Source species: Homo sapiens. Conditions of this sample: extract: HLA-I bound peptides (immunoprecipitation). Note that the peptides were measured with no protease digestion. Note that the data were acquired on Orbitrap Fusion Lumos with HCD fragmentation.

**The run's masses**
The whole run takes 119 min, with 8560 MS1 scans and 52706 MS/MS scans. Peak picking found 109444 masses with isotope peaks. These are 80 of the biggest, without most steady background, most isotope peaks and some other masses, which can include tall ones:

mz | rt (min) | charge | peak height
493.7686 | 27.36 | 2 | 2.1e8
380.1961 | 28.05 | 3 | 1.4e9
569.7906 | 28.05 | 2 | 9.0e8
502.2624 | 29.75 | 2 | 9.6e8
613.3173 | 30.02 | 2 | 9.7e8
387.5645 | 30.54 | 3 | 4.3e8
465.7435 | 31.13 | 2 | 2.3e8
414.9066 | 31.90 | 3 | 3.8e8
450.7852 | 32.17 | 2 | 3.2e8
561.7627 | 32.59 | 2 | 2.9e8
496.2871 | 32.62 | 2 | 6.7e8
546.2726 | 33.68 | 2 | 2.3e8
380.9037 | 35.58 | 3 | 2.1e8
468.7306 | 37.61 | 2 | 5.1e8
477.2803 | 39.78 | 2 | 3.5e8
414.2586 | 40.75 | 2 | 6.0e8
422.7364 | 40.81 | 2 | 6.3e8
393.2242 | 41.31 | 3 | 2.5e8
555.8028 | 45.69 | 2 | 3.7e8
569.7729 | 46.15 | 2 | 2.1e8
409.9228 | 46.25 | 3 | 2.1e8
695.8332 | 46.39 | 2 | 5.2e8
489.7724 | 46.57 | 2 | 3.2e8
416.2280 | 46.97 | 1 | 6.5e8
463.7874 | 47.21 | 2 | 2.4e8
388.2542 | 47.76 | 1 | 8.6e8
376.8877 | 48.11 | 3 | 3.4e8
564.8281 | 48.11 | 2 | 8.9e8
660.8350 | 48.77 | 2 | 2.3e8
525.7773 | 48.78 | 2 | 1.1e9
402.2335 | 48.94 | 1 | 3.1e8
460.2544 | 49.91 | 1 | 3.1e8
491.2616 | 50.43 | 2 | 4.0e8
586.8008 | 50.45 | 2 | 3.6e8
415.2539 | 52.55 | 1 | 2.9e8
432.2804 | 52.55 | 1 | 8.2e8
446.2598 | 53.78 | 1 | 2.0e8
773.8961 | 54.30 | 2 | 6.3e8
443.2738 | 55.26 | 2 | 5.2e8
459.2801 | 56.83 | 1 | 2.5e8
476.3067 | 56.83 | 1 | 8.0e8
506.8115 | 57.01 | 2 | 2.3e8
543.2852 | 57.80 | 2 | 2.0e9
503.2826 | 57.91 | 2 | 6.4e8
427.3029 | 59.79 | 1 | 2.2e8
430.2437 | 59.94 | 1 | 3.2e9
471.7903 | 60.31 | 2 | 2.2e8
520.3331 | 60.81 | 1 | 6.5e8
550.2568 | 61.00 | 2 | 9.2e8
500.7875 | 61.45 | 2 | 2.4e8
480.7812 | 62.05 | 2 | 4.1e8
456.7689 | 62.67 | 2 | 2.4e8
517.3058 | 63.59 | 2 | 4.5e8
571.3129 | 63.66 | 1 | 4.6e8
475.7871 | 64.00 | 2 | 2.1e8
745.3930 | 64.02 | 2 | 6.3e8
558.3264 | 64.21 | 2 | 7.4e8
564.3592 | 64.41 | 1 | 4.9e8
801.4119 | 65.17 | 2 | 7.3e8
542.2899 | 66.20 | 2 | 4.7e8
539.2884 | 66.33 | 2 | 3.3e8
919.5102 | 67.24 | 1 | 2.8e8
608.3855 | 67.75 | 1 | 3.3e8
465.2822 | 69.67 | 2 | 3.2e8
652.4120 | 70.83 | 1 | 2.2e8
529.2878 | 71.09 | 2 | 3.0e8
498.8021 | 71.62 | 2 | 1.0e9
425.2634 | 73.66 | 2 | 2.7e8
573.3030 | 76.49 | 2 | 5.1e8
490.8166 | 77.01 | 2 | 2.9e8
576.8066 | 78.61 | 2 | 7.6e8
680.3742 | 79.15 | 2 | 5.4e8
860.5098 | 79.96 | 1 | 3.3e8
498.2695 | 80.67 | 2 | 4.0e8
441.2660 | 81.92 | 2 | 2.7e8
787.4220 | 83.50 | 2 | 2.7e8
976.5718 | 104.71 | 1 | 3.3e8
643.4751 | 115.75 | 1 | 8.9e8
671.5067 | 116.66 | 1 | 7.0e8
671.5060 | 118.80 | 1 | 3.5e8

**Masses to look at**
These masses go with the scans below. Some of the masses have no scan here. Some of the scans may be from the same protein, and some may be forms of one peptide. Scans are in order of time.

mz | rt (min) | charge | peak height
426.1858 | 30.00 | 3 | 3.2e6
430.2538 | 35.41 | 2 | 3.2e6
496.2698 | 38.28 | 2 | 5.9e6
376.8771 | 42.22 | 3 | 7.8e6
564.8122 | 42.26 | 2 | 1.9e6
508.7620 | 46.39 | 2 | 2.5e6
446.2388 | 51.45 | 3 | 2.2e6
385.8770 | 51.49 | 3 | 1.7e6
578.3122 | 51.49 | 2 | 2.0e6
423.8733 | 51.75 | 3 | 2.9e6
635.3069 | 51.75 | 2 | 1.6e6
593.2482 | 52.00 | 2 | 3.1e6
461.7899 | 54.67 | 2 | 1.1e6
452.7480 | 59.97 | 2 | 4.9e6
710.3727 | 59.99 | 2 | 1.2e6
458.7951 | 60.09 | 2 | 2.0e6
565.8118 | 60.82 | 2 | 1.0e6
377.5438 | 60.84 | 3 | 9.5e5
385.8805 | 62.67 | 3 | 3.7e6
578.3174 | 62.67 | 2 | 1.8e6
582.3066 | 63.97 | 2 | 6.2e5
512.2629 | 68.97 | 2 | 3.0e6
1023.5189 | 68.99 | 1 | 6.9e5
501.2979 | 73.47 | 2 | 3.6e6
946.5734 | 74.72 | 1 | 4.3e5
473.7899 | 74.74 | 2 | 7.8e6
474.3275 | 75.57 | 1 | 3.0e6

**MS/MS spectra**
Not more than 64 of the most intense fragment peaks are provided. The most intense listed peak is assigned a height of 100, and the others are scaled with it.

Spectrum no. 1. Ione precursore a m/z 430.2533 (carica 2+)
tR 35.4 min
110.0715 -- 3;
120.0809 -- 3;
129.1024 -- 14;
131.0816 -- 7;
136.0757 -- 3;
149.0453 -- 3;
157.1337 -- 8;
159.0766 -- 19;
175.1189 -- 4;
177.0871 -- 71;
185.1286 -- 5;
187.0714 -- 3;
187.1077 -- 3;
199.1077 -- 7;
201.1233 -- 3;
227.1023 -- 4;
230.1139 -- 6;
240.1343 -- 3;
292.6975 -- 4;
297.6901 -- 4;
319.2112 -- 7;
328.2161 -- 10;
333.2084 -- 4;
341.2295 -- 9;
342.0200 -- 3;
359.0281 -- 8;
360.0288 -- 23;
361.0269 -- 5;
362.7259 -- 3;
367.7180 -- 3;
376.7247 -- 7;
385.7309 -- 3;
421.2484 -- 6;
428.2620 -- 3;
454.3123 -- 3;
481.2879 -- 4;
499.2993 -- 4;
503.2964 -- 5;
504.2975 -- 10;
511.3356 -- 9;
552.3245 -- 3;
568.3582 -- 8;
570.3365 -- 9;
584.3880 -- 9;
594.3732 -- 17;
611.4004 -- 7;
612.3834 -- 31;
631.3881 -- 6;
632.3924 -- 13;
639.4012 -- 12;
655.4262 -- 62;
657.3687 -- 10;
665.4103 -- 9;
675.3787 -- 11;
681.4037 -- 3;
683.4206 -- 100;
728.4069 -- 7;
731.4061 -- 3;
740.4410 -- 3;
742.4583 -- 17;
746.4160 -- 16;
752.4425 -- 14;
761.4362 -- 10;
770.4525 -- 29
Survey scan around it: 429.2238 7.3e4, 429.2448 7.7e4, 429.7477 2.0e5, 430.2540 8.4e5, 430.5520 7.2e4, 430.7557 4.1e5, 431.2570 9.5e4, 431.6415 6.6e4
Peak assignments:
- 177.09: y2
- 675.38: y7
- 746.42: y8
- 185.13: b2
- 341.23: b3
- 454.31: b4
- 511.34: b5
- 612.38: b6
- 683.42: b7
- 770.45: b8
- 385.73: b8++
- 159.08: y2-H2O
- 230.11: y3-H2O
- 657.37: y7-H2O
- 728.41: y8-H2O
- 594.37: b6-H2O
- 297.69: b6-H2O++
- 665.41: b7-H2O
- 333.21: b7-H2O++
- 752.44: b8-H2O
- 376.72: b8-H2O++
- 157.13: a2
- 584.39: a6
- 655.43: a7
- 742.46: a8
- 421.25: prec-H2O++
- 428.26: int. RLGT
Plausible peptides:
1) LARLGTASA (0.99)
From: Dehydrodolichyl diphosphate synthase complex subunit DHDDS (DHDDS, Q86SQ9)

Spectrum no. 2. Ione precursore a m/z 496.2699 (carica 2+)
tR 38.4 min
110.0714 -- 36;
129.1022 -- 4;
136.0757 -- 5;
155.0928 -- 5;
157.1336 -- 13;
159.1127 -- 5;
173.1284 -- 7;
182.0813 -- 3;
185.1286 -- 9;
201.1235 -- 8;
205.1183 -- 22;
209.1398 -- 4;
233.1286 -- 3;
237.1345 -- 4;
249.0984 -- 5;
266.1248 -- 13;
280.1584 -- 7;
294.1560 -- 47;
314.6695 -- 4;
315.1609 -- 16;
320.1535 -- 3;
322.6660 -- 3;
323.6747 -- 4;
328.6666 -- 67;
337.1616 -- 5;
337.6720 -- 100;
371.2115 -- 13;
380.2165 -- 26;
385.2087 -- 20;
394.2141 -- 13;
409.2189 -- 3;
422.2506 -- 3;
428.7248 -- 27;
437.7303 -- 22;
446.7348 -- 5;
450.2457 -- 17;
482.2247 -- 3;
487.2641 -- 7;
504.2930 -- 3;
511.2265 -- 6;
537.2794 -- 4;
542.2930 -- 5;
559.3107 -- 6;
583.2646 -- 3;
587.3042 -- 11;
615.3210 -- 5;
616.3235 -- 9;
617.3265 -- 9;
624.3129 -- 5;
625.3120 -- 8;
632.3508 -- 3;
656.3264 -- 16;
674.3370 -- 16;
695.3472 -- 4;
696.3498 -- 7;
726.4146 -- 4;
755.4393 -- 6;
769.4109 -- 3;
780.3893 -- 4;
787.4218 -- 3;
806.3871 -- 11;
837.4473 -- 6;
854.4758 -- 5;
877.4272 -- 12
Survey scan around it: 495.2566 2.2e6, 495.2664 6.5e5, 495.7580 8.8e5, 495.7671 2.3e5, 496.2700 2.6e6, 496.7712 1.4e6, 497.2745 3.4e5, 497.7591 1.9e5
Peak assignments:
- 205.12: y2
- 542.29: y5
- 726.41: y7
- 854.48: y8
- 266.12: b2
- 337.16: b3
- 450.25: b4
- 587.30: b5
- 294.16: b5++
- 674.34: b6
- 337.67: b6++
- 787.42: b7
- 394.21: b7++
- 437.73: b8++
- 837.45: y8-NH3
- 249.10: b2-NH3
- 656.33: b6-H2O
- 328.67: b6-H2O++
- 769.41: b7-H2O
- 385.21: b7-H2O++
- 428.72: b8-H2O++
- 422.25: a4
- 559.31: a5
- 487.26: prec-H2O++
- 157.13: int. AL-CO
- 173.13: int. SI-CO
- 185.13: int. AL
- 201.12: int. SI
- 409.22: int. ALHS
- 110.07: immonium H
Plausible peptides:
1) HQALHSISV (0.99)
From: WASH complex subunit 4 (WASHC4, Q2M389)

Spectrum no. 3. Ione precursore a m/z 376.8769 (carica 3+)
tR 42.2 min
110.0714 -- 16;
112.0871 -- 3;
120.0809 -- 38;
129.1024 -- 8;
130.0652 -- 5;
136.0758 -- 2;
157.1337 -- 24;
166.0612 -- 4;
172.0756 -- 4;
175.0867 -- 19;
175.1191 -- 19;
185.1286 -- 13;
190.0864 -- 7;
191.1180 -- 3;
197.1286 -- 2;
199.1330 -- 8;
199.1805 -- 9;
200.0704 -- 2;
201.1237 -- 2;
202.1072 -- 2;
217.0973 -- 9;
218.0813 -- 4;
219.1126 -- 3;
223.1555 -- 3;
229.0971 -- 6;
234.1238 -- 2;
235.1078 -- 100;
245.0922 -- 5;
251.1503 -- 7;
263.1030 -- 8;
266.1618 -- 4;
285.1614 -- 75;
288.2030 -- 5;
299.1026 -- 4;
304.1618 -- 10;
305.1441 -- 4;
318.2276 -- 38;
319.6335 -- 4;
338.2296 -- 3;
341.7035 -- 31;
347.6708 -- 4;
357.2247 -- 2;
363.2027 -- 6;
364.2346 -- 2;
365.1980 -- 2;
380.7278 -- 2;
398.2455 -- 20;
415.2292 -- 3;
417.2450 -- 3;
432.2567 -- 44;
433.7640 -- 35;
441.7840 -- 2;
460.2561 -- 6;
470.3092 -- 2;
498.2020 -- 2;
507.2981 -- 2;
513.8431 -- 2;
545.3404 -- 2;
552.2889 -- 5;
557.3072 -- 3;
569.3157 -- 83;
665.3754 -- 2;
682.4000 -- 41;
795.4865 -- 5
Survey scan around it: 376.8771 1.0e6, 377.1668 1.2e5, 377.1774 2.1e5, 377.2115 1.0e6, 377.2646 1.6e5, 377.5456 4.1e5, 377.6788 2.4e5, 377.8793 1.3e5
Peak assignments:
- 175.12: y1
- 304.16: y2
- 432.26: y3
- 569.32: y4
- 285.16: y4++
- 682.40: y5
- 341.70: y5++
- 795.49: y6
- 398.25: y6++
- 433.76: y7++
- 507.30: y8++
- 263.10: b2
- 415.23: y3-NH3
- 552.29: y4-NH3
- 665.38: y5-NH3
- 245.09: b2-H2O
- 235.11: a2
- 157.13: int. AL-CO
- 185.13: int. AL
- 191.12: int. FA-CO
- 219.11: int. FA
- 223.16: int. IH-CO
- 251.15: int. IH
- 266.16: int. HK
- 364.23: int. LIH
- 110.07: immonium H
- 112.09: immonium R-NH3
- 120.08: immonium F
Plausible peptides:
1) DFALIHKER (0.99)
From: Ribose-phosphate pyrophosphokinase 1 (PRPS1, P60891) (or a close relative)

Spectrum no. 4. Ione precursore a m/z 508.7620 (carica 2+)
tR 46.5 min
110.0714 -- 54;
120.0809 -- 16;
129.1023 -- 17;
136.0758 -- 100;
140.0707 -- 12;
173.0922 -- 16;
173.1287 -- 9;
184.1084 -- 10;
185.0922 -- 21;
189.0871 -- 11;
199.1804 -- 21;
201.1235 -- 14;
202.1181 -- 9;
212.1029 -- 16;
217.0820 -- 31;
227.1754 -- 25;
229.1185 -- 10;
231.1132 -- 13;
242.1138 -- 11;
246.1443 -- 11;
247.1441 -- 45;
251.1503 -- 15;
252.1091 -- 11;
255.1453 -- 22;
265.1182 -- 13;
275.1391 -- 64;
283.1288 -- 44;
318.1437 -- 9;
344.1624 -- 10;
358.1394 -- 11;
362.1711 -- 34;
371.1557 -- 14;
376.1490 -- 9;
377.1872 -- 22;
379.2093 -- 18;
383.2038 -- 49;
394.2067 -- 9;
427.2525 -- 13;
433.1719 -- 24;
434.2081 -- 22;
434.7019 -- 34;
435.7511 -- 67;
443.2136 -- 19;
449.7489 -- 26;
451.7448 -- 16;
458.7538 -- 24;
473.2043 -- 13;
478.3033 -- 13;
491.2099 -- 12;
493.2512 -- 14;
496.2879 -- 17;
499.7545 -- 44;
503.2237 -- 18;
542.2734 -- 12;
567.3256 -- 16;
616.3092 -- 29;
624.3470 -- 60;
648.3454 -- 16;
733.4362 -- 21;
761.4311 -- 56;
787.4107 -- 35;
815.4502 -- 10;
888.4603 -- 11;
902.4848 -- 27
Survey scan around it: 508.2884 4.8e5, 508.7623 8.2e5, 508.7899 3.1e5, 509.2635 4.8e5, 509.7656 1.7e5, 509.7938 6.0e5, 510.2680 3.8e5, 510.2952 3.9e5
Peak assignments:
- 246.14: y2
- 383.20: y3
- 496.29: y4
- 567.33: y5
- 624.35: y6
- 787.41: y7
- 394.21: y7++
- 888.46: y8
- 443.21: b8++
- 229.12: y2-NH3
- 212.10: b2-H2O
- 376.15: b3-NH3
- 433.17: b4-NH3
- 503.22: b5-H2O
- 616.31: b6-H2O
- 377.19: b7-H2O++
- 434.21: b8-H2O++
- 434.70: b8-NH3++
- 202.12: a2
- 499.75: prec-H2O++
- 251.15: int. IH
- 252.11: int. HN
- 265.12: int. TY
- 379.21: int. GAIH
- 110.07: immonium H
- 136.08: immonium Y
Plausible peptides:
1) QTYGAIHNI (0.99)
From: Mechanosensitive cation channel TMEM63A (TMEM63A, O94886)

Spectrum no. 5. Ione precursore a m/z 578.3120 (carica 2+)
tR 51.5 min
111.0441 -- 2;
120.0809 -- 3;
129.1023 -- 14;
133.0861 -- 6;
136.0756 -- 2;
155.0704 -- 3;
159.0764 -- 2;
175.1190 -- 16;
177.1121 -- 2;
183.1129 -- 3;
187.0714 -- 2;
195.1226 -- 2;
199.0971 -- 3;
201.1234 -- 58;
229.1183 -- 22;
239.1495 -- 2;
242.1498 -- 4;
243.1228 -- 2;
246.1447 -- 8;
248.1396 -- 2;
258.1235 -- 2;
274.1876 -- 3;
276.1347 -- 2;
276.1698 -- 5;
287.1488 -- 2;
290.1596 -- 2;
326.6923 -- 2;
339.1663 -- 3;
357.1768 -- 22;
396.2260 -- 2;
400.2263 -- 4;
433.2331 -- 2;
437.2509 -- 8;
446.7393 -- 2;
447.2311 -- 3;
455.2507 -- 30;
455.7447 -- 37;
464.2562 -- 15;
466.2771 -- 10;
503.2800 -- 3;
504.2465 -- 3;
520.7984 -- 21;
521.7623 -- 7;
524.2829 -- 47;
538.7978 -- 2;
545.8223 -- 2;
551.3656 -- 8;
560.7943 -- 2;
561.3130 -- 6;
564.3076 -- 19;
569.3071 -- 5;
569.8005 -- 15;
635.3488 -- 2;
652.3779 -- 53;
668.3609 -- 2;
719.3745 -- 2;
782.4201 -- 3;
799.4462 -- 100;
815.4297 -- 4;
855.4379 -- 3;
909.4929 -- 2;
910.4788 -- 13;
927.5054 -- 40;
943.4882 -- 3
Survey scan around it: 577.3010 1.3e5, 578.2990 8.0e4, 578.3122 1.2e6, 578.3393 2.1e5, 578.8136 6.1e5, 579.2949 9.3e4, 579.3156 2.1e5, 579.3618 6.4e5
Peak assignments:
- 175.12: y1
- 274.19: y2
- 437.25: y3
- 524.28: y4
- 652.38: y5
- 326.69: y5++
- 799.45: y6
- 400.23: y6++
- 927.51: y7
- 464.26: y7++
- 520.80: y8++
- 229.12: b2
- 357.18: b3
- 504.25: b4
- 719.37: b6
- 635.35: y5-NH3
- 782.42: y6-NH3
- 909.49: y7-H2O
- 910.48: y7-NH3
- 455.25: y7-H2O++
- 455.74: y7-NH3++
- 339.17: b3-H2O
- 201.12: a2
- 569.31: prec-H2O++
- 569.80: prec-NH3++
- 242.15: int. LQ
- 248.14: int. QF-CO
- 276.13: int. QF
- 276.17: int. FK
- 120.08: immonium F
- 136.08: immonium Y
Plausible peptides:
1) DLQFKSYVR (0.99)
From: Fibrocystin-L (PKHD1L1, Q86WI1)

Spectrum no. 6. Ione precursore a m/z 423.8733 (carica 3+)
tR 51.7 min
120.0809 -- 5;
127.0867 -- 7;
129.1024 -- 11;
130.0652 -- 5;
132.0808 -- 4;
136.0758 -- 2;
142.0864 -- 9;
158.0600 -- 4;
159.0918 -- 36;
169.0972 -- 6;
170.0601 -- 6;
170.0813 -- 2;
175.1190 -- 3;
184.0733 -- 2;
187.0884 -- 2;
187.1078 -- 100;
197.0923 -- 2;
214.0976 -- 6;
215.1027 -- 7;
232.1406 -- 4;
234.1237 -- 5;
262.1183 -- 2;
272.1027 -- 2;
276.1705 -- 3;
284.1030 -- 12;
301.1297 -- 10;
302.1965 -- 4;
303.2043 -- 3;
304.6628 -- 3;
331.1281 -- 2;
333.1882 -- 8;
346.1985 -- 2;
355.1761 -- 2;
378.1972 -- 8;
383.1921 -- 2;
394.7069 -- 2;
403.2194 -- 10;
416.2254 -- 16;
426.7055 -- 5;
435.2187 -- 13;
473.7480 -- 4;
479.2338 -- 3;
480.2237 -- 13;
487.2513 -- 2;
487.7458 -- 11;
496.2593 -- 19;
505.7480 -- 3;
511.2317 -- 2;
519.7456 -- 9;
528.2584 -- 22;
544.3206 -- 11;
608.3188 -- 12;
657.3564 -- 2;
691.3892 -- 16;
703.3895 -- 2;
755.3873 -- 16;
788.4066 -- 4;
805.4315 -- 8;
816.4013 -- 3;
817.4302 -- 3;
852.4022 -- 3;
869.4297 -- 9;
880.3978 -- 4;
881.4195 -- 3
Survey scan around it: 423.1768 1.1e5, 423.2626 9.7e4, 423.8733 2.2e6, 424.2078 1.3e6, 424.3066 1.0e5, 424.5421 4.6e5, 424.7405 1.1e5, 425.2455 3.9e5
Peak assignments:
- 175.12: y1
- 232.14: y2
- 333.19: y3
- 480.22: y4
- 608.32: y5
- 304.66: y5++
- 755.39: y6
- 378.20: y6++
- 869.43: y7
- 435.22: y7++
- 528.26: y8++
- 215.10: b2
- 416.23: y4-CH4SO
- 544.32: y5-CH4SO
- 691.39: y6-CH4SO
- 346.20: y6-CH4SO++
- 805.43: y7-CH4SO
- 852.40: y7-NH3
- 403.22: y7-CH4SO++
- 426.71: y7-NH3++
- 496.26: y8-CH4SO++
- 197.09: b2-H2O
- 511.23: b8-NH3++
- 187.11: a2
- 234.12: int. NF-CO
- 262.12: int. NF
- 276.17: int. FK
- 301.13: int. WN
- 120.08: immonium F
- 159.09: immonium W
Plausible peptides:
1) DVWNFKM[Oxidation]TGR (0.99)
From: Beta-ureidopropionase (UPB1, Q9UBR1)

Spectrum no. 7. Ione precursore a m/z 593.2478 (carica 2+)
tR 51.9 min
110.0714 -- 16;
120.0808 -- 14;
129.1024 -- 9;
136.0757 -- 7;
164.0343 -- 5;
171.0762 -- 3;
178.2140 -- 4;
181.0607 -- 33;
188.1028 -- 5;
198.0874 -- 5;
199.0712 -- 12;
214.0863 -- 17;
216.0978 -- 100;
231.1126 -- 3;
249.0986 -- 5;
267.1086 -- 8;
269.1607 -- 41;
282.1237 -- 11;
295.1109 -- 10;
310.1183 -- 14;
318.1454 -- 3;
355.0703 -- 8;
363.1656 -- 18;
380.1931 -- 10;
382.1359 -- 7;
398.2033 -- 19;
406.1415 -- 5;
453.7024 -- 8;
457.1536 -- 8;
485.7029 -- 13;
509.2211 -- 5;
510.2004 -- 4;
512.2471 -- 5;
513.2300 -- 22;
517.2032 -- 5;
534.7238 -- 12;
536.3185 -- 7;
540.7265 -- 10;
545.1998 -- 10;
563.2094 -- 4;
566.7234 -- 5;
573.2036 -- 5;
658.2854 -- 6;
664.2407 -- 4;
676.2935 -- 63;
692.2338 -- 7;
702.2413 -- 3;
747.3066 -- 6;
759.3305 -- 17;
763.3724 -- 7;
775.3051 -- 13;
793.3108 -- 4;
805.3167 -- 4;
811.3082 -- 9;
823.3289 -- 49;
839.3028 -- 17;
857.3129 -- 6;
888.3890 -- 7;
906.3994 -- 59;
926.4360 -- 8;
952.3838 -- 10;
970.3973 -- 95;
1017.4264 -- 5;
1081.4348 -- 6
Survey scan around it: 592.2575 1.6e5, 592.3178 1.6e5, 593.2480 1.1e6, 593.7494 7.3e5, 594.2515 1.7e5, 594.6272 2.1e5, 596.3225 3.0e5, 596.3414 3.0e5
Peak assignments:
- 269.16: y2
- 398.20: y3
- 513.23: y4
- 676.29: y5
- 823.33: y6
- 970.40: y7
- 485.70: y7++
- 216.10: b2
- 363.17: b3
- 510.20: b4
- 380.19: y3-H2O
- 658.29: y5-H2O
- 759.33: y6-CH4SO
- 805.32: y6-H2O
- 906.40: y7-CH4SO
- 952.38: y7-H2O
- 453.70: y7-CH4SO++
- 1081.43: y8-NH3
- 540.73: y8-H2O++
- 198.09: b2-H2O
- 199.07: b2-NH3
- 188.10: a2
- 249.10: int. EH-H2O
- 267.11: int. EH
- 295.11: int. FM[Oxidation]
- 382.14: int. DEH
- 545.20: int. YDEH
- 573.20: int. FM[Oxidation]YD
- 110.07: immonium H
- 120.08: immonium F
- 136.08: immonium Y
Plausible peptides:
1) SQFM[Oxidation]YDEHI (0.99)
From: WASH complex subunit 4 (WASHC4, Q2M389)

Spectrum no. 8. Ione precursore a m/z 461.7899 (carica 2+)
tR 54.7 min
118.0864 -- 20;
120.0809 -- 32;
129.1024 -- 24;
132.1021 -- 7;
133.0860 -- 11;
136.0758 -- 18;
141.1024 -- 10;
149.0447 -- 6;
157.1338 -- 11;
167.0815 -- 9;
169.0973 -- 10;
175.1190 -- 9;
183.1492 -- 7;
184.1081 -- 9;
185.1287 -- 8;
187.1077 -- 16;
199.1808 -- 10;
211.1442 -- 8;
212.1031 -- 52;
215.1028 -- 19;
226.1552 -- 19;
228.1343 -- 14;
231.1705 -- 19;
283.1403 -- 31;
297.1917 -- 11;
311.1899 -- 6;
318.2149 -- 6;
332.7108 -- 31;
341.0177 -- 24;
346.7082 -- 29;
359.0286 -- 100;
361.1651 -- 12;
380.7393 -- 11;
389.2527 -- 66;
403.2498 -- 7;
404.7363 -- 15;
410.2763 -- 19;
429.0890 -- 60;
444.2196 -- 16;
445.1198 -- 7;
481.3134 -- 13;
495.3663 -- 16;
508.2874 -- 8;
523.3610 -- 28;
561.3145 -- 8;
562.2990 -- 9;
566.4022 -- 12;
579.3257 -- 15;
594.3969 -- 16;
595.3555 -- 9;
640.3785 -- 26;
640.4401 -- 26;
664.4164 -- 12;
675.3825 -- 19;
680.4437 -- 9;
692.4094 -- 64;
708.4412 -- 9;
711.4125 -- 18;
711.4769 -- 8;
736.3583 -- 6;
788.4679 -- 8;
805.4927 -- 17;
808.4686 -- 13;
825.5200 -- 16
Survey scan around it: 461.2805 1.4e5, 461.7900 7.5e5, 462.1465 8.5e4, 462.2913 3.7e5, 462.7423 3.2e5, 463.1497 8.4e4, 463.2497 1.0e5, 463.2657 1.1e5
Peak assignments:
- 118.09: y1
- 231.17: y2
- 640.44: y6
- 711.48: y7
- 825.52: y8
- 212.10: b2
- 283.14: b3
- 508.29: b5
- 579.33: b6
- 692.41: b7
- 346.71: b7++
- 805.49: b8
- 403.25: b8++
- 561.31: b6-H2O
- 562.30: b6-NH3
- 675.38: b7-NH3
- 788.47: b8-NH3
- 184.11: a2
- 664.42: a7
- 297.19: int. APK
- 410.28: int. PKAL
- 523.36: int. PKALI
Plausible peptides:
1) PNAPKALIV (0.99)
From: ATP-dependent RNA helicase DDX1 (DDX1, Q92499)

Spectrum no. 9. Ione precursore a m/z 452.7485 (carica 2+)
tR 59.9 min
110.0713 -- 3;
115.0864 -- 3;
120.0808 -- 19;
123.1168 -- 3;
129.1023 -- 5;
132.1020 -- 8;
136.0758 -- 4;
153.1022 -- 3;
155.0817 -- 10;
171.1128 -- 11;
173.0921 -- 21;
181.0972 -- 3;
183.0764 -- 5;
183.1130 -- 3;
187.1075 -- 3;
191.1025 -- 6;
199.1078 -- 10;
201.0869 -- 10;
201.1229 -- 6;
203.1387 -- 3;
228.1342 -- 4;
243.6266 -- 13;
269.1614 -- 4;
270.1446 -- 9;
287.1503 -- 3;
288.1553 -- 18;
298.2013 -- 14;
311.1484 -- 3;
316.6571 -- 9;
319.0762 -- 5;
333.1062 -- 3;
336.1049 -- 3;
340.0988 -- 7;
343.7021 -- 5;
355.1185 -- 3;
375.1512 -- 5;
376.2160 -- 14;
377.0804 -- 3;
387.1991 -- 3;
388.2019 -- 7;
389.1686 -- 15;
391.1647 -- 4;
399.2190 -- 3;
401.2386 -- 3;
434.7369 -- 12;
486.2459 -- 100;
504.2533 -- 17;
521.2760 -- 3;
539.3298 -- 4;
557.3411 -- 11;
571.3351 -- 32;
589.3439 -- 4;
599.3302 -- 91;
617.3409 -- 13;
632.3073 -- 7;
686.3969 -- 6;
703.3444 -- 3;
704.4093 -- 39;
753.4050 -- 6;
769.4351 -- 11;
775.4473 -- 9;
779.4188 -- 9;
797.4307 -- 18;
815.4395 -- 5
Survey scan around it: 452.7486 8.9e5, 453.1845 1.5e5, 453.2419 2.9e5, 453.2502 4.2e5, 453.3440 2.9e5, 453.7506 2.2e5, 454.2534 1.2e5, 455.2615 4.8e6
Peak assignments:
- 191.10: y2
- 288.16: y3
- 401.24: y4
- 557.34: y5
- 704.41: y6
- 775.45: y7
- 201.09: b2
- 504.25: b4
- 617.34: b5
- 815.44: b7
- 270.14: y3-H2O
- 539.33: y5-H2O
- 686.40: y6-H2O
- 343.70: y6-H2O++
- 183.08: b2-H2O
- 486.25: b4-H2O
- 243.63: b4-H2O++
- 599.33: b5-H2O
- 797.43: b7-H2O
- 399.22: b7-H2O++
- 173.09: a2
- 589.34: a5
- 171.11: int. PT-CO
- 181.10: int. PT-H2O
- 199.11: int. PT
- 120.08: immonium F
Plausible peptides:
1) EAFRLPTA (0.99)
From: PDZ domain-containing protein GIPC1 (GIPC1, O14908)

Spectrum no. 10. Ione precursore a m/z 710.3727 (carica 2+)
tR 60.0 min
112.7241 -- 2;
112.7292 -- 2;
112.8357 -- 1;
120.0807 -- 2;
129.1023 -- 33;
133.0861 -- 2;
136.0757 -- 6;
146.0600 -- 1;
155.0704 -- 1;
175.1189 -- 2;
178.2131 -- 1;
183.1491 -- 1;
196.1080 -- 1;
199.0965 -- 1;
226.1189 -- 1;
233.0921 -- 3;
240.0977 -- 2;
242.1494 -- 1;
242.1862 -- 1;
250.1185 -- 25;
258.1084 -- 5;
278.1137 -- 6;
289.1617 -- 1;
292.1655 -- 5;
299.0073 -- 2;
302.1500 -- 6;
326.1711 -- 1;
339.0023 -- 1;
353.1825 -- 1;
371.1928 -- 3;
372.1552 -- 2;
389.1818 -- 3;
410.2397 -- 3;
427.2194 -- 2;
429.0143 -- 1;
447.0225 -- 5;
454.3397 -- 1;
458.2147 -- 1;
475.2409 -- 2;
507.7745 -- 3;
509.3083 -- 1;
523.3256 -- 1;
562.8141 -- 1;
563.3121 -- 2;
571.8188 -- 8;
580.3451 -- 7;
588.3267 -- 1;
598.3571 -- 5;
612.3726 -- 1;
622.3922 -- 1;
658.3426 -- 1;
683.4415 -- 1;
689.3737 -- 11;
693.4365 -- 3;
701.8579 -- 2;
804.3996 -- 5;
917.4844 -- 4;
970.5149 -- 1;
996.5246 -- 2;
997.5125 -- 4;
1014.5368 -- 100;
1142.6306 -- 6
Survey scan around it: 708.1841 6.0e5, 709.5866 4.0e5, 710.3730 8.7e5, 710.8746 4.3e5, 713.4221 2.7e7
Peak assignments:
- 175.12: y1
- 289.16: y2
- 475.24: y3
- 588.33: y4
- 689.37: y5
- 804.40: y6
- 917.48: y7
- 1014.54: y8
- 507.77: y8++
- 1142.63: y9
- 571.82: y9++
- 278.11: b2
- 458.21: y3-NH3
- 996.52: y8-H2O
- 997.51: y8-NH3
- 562.81: y9-H2O++
- 389.18: b3-NH3
- 250.12: a2
- 701.86: prec-NH3++
- 292.17: int. YK
- 326.17: int. PLD
- 427.22: int. PLDT
- 136.08: immonium Y
- 563.31: y9-H2O++ 13C
Plausible peptides:
1) NYKPLDTIWNR (0.99)
From: Nicotinamide riboside kinase 1 (NMRK1, Q9NWW6)

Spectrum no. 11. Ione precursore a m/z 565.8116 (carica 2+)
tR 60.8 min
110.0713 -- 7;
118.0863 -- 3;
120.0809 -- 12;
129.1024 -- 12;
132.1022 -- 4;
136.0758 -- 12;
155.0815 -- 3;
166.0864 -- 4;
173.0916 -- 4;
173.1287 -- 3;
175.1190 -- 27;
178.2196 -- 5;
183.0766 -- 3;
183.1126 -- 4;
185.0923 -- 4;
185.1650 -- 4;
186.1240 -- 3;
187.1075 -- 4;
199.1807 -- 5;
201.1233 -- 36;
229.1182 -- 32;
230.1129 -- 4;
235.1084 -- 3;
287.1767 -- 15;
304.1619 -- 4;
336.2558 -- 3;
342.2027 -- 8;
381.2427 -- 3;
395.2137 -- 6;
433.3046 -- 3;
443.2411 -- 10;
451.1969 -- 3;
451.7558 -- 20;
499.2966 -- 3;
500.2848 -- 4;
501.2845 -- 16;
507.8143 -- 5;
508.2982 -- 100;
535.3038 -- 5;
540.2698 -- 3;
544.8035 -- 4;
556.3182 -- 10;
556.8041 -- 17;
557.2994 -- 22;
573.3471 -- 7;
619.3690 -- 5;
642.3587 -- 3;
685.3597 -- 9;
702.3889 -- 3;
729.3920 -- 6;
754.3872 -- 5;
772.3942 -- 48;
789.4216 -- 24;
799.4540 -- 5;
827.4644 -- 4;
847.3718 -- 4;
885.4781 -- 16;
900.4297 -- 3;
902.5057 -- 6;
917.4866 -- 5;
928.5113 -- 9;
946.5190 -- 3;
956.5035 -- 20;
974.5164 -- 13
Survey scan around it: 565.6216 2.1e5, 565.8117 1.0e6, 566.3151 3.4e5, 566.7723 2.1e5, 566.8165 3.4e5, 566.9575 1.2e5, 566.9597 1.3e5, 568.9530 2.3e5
Peak assignments:
- 175.12: y1
- 304.16: y2
- 573.35: y4
- 287.18: y4++
- 702.39: y5
- 789.42: y6
- 395.21: y6++
- 902.51: y7
- 451.76: y7++
- 508.30: y8++
- 229.12: b2
- 342.20: b3
- 827.46: b7
- 956.50: b8
- 443.24: y3-NH3
- 556.32: y4-NH3
- 685.36: y5-NH3
- 772.39: y6-NH3
- 885.48: y7-NH3
- 499.30: y8-H2O++
- 540.27: b5-H2O
- 201.12: a2
- 928.51: a8
- 556.80: prec-H2O++
- 557.30: prec-NH3++
Plausible peptides:
1) DLISELRER (0.99)
From: WASH complex subunit 4 (WASHC4, Q2M389)

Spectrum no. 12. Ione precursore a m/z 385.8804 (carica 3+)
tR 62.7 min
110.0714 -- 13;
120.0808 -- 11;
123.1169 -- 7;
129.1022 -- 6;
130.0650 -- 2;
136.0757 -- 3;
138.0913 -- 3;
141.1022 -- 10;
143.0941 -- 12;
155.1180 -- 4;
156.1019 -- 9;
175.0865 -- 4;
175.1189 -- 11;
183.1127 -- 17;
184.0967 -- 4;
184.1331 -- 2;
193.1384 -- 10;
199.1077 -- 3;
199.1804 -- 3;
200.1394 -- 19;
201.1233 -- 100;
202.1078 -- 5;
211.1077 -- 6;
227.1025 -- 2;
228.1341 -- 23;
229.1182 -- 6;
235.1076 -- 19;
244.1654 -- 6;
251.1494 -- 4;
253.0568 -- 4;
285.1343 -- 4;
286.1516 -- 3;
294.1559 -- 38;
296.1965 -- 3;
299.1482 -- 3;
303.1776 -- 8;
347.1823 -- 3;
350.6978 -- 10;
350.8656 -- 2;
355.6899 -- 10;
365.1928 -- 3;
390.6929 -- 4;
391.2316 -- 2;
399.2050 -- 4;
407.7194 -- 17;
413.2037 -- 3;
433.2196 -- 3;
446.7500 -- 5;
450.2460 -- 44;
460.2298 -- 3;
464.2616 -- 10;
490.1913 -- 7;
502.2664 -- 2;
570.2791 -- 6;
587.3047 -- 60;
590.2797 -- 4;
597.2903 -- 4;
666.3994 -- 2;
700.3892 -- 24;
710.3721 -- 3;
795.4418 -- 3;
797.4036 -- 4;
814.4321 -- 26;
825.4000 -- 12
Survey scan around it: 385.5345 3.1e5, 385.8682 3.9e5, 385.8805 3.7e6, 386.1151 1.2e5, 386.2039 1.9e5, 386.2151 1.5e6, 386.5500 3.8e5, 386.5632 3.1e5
Peak assignments:
- 175.12: y1
- 303.18: y2
- 450.25: y3
- 587.30: y4
- 294.16: y4++
- 700.39: y5
- 350.70: y5++
- 814.43: y6
- 407.72: y6++
- 464.26: y7++
- 229.12: b2
- 286.15: y2-NH3
- 433.22: y3-NH3
- 570.28: y4-NH3
- 797.40: y6-NH3
- 399.21: y6-NH3++
- 211.11: b2-H2O
- 201.12: a2
- 200.14: int. IN-CO
- 228.13: int. IN
- 251.15: int. IH
- 285.13: int. HF
- 365.19: int. NIH
- 110.07: immonium H
- 120.08: immonium F
Plausible peptides:
1) DLINIHFQR (0.99)
From: N-myc-interactor (NMI, Q13287)

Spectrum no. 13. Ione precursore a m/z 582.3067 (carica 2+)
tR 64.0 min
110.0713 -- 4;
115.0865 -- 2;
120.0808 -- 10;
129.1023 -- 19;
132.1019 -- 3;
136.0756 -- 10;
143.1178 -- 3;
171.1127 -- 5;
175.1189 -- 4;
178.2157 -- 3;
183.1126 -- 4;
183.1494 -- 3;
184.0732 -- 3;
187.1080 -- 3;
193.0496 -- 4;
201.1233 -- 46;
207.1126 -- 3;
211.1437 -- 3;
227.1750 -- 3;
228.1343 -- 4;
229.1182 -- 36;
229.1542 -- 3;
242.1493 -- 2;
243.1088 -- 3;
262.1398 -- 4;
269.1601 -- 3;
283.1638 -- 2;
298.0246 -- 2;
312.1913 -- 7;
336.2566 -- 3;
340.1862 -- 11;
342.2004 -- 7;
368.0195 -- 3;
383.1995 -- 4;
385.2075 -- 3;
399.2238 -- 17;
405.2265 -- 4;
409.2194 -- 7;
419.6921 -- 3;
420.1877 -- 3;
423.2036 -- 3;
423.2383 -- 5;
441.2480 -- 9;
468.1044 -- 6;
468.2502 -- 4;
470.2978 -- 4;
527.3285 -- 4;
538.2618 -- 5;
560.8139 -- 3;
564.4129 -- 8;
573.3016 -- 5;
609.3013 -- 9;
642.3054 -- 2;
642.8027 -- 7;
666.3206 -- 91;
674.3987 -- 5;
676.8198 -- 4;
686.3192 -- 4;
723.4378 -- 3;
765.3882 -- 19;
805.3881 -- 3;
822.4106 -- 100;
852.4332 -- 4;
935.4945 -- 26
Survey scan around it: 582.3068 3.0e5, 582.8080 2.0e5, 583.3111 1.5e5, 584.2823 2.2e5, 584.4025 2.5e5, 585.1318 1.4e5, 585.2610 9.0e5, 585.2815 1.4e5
Peak assignments:
- 175.12: y1
- 409.22: y3
- 538.26: y4
- 609.30: y5
- 666.32: y6
- 765.39: y7
- 383.20: y7++
- 822.41: y8
- 935.49: y9
- 468.25: y9++
- 229.12: b2
- 342.20: b3
- 399.22: b4
- 805.39: y8-NH3
- 201.12: a2
- 573.30: prec-H2O++
- 143.12: int. LG-CO
- 171.11: int. LG
- 227.18: int. LL
- 228.13: int. VGA
- 136.08: immonium Y
Plausible peptides:
1) DLLGVGAEYAR (0.99)
From: MAU2 chromatid cohesion factor homolog (MAU2, Q9Y6X3)

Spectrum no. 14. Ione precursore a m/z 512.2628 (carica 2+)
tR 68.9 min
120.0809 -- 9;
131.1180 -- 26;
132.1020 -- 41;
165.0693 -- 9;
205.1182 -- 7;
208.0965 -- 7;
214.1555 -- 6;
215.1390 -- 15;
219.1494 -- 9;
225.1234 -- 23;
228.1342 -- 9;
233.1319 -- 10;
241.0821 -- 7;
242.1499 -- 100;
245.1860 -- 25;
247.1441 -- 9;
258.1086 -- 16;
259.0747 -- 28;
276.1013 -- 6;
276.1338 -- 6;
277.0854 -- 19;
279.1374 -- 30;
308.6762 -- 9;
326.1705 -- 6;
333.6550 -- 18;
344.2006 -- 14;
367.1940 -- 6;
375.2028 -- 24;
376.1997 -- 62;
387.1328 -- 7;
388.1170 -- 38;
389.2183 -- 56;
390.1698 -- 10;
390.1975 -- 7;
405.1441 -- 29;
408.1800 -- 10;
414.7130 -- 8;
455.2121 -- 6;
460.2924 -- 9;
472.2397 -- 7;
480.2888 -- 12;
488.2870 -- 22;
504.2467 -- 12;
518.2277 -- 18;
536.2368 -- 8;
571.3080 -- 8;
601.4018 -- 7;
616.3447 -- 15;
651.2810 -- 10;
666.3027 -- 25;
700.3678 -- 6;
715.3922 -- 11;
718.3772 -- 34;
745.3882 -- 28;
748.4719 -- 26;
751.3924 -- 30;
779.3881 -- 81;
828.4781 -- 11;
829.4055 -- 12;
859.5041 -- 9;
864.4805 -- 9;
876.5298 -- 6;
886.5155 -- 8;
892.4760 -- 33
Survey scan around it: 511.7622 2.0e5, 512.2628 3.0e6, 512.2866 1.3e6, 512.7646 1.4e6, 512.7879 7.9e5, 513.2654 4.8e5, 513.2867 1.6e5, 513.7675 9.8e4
Peak assignments:
- 132.10: y1
- 279.14: y2
- 408.18: y3
- 536.24: y4
- 242.15: b2
- 389.22: b3
- 488.29: b4
- 616.34: b5
- 745.39: b6
- 215.14: y2-CH4SO
- 390.17: y3-H2O
- 472.24: y4-CH4SO
- 518.23: y4-H2O
- 571.31: y5-CH4SO
- 718.38: y6-CH4SO
- 225.12: b2-NH3
- 214.16: a2
- 460.29: a4
- 375.20: int. QFV
- 387.13: int. QEM[Oxidation]-H2O
- 405.14: int. QEM[Oxidation]
- 504.25: int. FVQE
- 120.08: immonium F
Plausible peptides:
1) IQFVQEM[Oxidation]I (0.99)
From: Myeloid differentiation primary response protein MyD88 (MYD88, Q99836)
Probably co-isolated: M[Oxidation]QFRSILI (2+, m/z 512.29): y2 245.19, b2 276.10, y5 601.40, b5 666.30, y6 748.47, b6 779.39, y7 876.53, b7 892.48

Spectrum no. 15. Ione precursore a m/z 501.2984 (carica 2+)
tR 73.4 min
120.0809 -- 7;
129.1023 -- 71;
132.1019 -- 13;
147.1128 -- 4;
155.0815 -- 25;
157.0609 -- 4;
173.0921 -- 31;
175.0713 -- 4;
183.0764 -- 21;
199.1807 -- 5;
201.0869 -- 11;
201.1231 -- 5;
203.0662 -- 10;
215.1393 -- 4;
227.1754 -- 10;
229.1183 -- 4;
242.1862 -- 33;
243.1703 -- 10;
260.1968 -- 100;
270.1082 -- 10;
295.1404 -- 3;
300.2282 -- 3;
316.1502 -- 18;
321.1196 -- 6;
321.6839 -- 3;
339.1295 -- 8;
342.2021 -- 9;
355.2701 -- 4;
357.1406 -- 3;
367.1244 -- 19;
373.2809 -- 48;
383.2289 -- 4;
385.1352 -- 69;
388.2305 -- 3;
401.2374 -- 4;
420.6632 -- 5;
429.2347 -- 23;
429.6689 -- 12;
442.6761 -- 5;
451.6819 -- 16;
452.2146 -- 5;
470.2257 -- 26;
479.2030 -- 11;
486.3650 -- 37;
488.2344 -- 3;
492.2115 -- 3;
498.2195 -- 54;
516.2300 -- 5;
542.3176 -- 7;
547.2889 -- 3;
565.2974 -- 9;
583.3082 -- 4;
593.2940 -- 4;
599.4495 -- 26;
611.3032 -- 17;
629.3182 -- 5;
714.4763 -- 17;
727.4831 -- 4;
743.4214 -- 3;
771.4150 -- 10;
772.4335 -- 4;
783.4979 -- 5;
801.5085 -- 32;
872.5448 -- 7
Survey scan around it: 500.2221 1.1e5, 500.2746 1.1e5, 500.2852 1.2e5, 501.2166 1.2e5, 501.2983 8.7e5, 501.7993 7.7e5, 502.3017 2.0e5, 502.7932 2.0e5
Peak assignments:
- 132.10: y1
- 260.20: y2
- 373.28: y3
- 486.37: y4
- 599.45: y5
- 300.23: y5++
- 714.48: y6
- 801.51: y7
- 872.54: y8
- 201.09: b2
- 516.23: b5
- 629.32: b6
- 242.19: y2-H2O
- 243.17: y2-NH3
- 355.27: y3-H2O
- 783.50: y7-H2O
- 183.08: b2-H2O
- 270.11: b3-H2O
- 385.14: b4-H2O
- 498.22: b5-H2O
- 611.30: b6-H2O
- 173.09: a2
- 488.23: a5
- 175.07: int. SD-CO
- 199.18: int. LI-CO
- 201.12: int. DL-CO
- 203.07: int. SD
- 227.18: int. LI
- 229.12: int. DL
- 316.15: int. SDL
- 342.20: int. DLI
- 429.23: int. SDLI
Plausible peptides:
1) EASDLIIKL (0.99)
From: Serine/threonine-protein kinase LATS1 (LATS1, O95835)

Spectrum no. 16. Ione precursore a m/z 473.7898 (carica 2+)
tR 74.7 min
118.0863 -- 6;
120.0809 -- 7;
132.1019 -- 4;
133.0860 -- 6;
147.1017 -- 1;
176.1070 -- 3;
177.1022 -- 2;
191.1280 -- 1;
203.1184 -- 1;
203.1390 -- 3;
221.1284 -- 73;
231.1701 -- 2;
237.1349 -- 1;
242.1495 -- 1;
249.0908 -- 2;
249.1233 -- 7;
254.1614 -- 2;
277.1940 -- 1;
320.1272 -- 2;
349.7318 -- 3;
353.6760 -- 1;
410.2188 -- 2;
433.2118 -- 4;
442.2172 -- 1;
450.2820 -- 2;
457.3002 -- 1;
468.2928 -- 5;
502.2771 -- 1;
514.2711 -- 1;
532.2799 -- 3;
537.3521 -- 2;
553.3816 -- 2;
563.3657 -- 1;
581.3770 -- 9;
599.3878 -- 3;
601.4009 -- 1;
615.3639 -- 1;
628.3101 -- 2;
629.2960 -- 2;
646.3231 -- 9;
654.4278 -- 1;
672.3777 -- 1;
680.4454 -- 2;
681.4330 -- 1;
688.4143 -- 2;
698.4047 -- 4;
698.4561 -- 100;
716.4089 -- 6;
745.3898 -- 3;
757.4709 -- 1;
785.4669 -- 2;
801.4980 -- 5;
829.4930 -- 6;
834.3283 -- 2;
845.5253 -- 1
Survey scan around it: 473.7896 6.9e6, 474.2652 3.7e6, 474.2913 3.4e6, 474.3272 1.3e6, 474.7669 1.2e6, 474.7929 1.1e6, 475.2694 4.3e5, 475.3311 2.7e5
Peak assignments:
- 118.09: y1
- 231.17: y2
- 601.40: y5
- 698.46: y6
- 349.73: y6++
- 845.53: y7
- 249.12: b2
- 502.28: b4
- 615.36: b5
- 716.41: b6
- 829.49: b7
- 680.45: y6-H2O
- 681.43: y6-NH3
- 698.40: b6-H2O
- 221.13: a2
- 688.41: a6
- 801.50: a7
- 254.16: int. PR
- 468.29: int. PRIT
- 581.38: int. PRITL
- 120.08: immonium F
Plausible peptides:
1) TFPRITLV (0.99)
From: Cytochrome P450 26B1 (CYP26B1, Q9NR63)

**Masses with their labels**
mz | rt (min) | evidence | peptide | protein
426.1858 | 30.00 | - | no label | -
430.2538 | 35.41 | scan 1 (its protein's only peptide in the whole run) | LARLGTASA | DHDDS (rests on one peptide)
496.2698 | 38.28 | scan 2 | HQALHSISV | WASHC4
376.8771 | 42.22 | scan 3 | DFALIHKER | PRPS1 (or a close relative)
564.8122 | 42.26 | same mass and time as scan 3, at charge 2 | DFALIHKER | PRPS1 (or a close relative)
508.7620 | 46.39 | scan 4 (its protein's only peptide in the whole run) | QTYGAIHNI | TMEM63A (rests on one peptide)
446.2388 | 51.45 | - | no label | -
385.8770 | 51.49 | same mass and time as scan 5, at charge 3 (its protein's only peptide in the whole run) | DLQFKSYVR | PKHD1L1 (rests on one peptide)
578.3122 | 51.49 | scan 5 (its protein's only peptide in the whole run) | DLQFKSYVR | PKHD1L1 (rests on one peptide)
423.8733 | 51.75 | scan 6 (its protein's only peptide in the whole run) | DVWNFKM[Oxidation]TGR | UPB1 (rests on one peptide)
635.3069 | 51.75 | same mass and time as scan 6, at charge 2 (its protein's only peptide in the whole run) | DVWNFKM[Oxidation]TGR | UPB1 (rests on one peptide)
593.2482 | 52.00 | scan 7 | SQFM[Oxidation]YDEHI | WASHC4
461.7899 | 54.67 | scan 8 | PNAPKALIV | DDX1
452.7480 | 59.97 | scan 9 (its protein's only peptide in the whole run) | EAFRLPTA | GIPC1 (rests on one peptide)
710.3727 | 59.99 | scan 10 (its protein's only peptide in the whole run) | NYKPLDTIWNR | NMRK1 (rests on one peptide)
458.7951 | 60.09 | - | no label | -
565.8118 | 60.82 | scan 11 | DLISELRER | WASHC4
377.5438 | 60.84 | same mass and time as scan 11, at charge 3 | DLISELRER | WASHC4
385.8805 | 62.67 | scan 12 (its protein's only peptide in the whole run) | DLINIHFQR | NMI (rests on one peptide)
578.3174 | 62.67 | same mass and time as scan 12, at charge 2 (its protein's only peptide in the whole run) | DLINIHFQR | NMI (rests on one peptide)
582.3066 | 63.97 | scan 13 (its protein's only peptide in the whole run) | DLLGVGAEYAR | MAU2 (rests on one peptide)
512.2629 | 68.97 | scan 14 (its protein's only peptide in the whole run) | IQFVQEM[Oxidation]I | MYD88 (rests on one peptide)
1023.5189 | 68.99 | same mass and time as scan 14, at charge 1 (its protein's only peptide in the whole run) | IQFVQEM[Oxidation]I | MYD88 (rests on one peptide)
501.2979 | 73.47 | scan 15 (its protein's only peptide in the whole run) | EASDLIIKL | LATS1 (rests on one peptide)
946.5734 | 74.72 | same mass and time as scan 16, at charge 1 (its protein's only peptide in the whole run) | TFPRITLV | CYP26B1 (rests on one peptide)
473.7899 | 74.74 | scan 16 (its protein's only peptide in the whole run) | TFPRITLV | CYP26B1 (rests on one peptide)
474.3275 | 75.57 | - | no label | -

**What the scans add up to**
- Scans 2, 7 and 11: 3 peptides of WASH complex subunit 4 (WASHC4, Q2M389). These scans cover residues 510-518, 588-596 and 854-862 of its 1173 residues.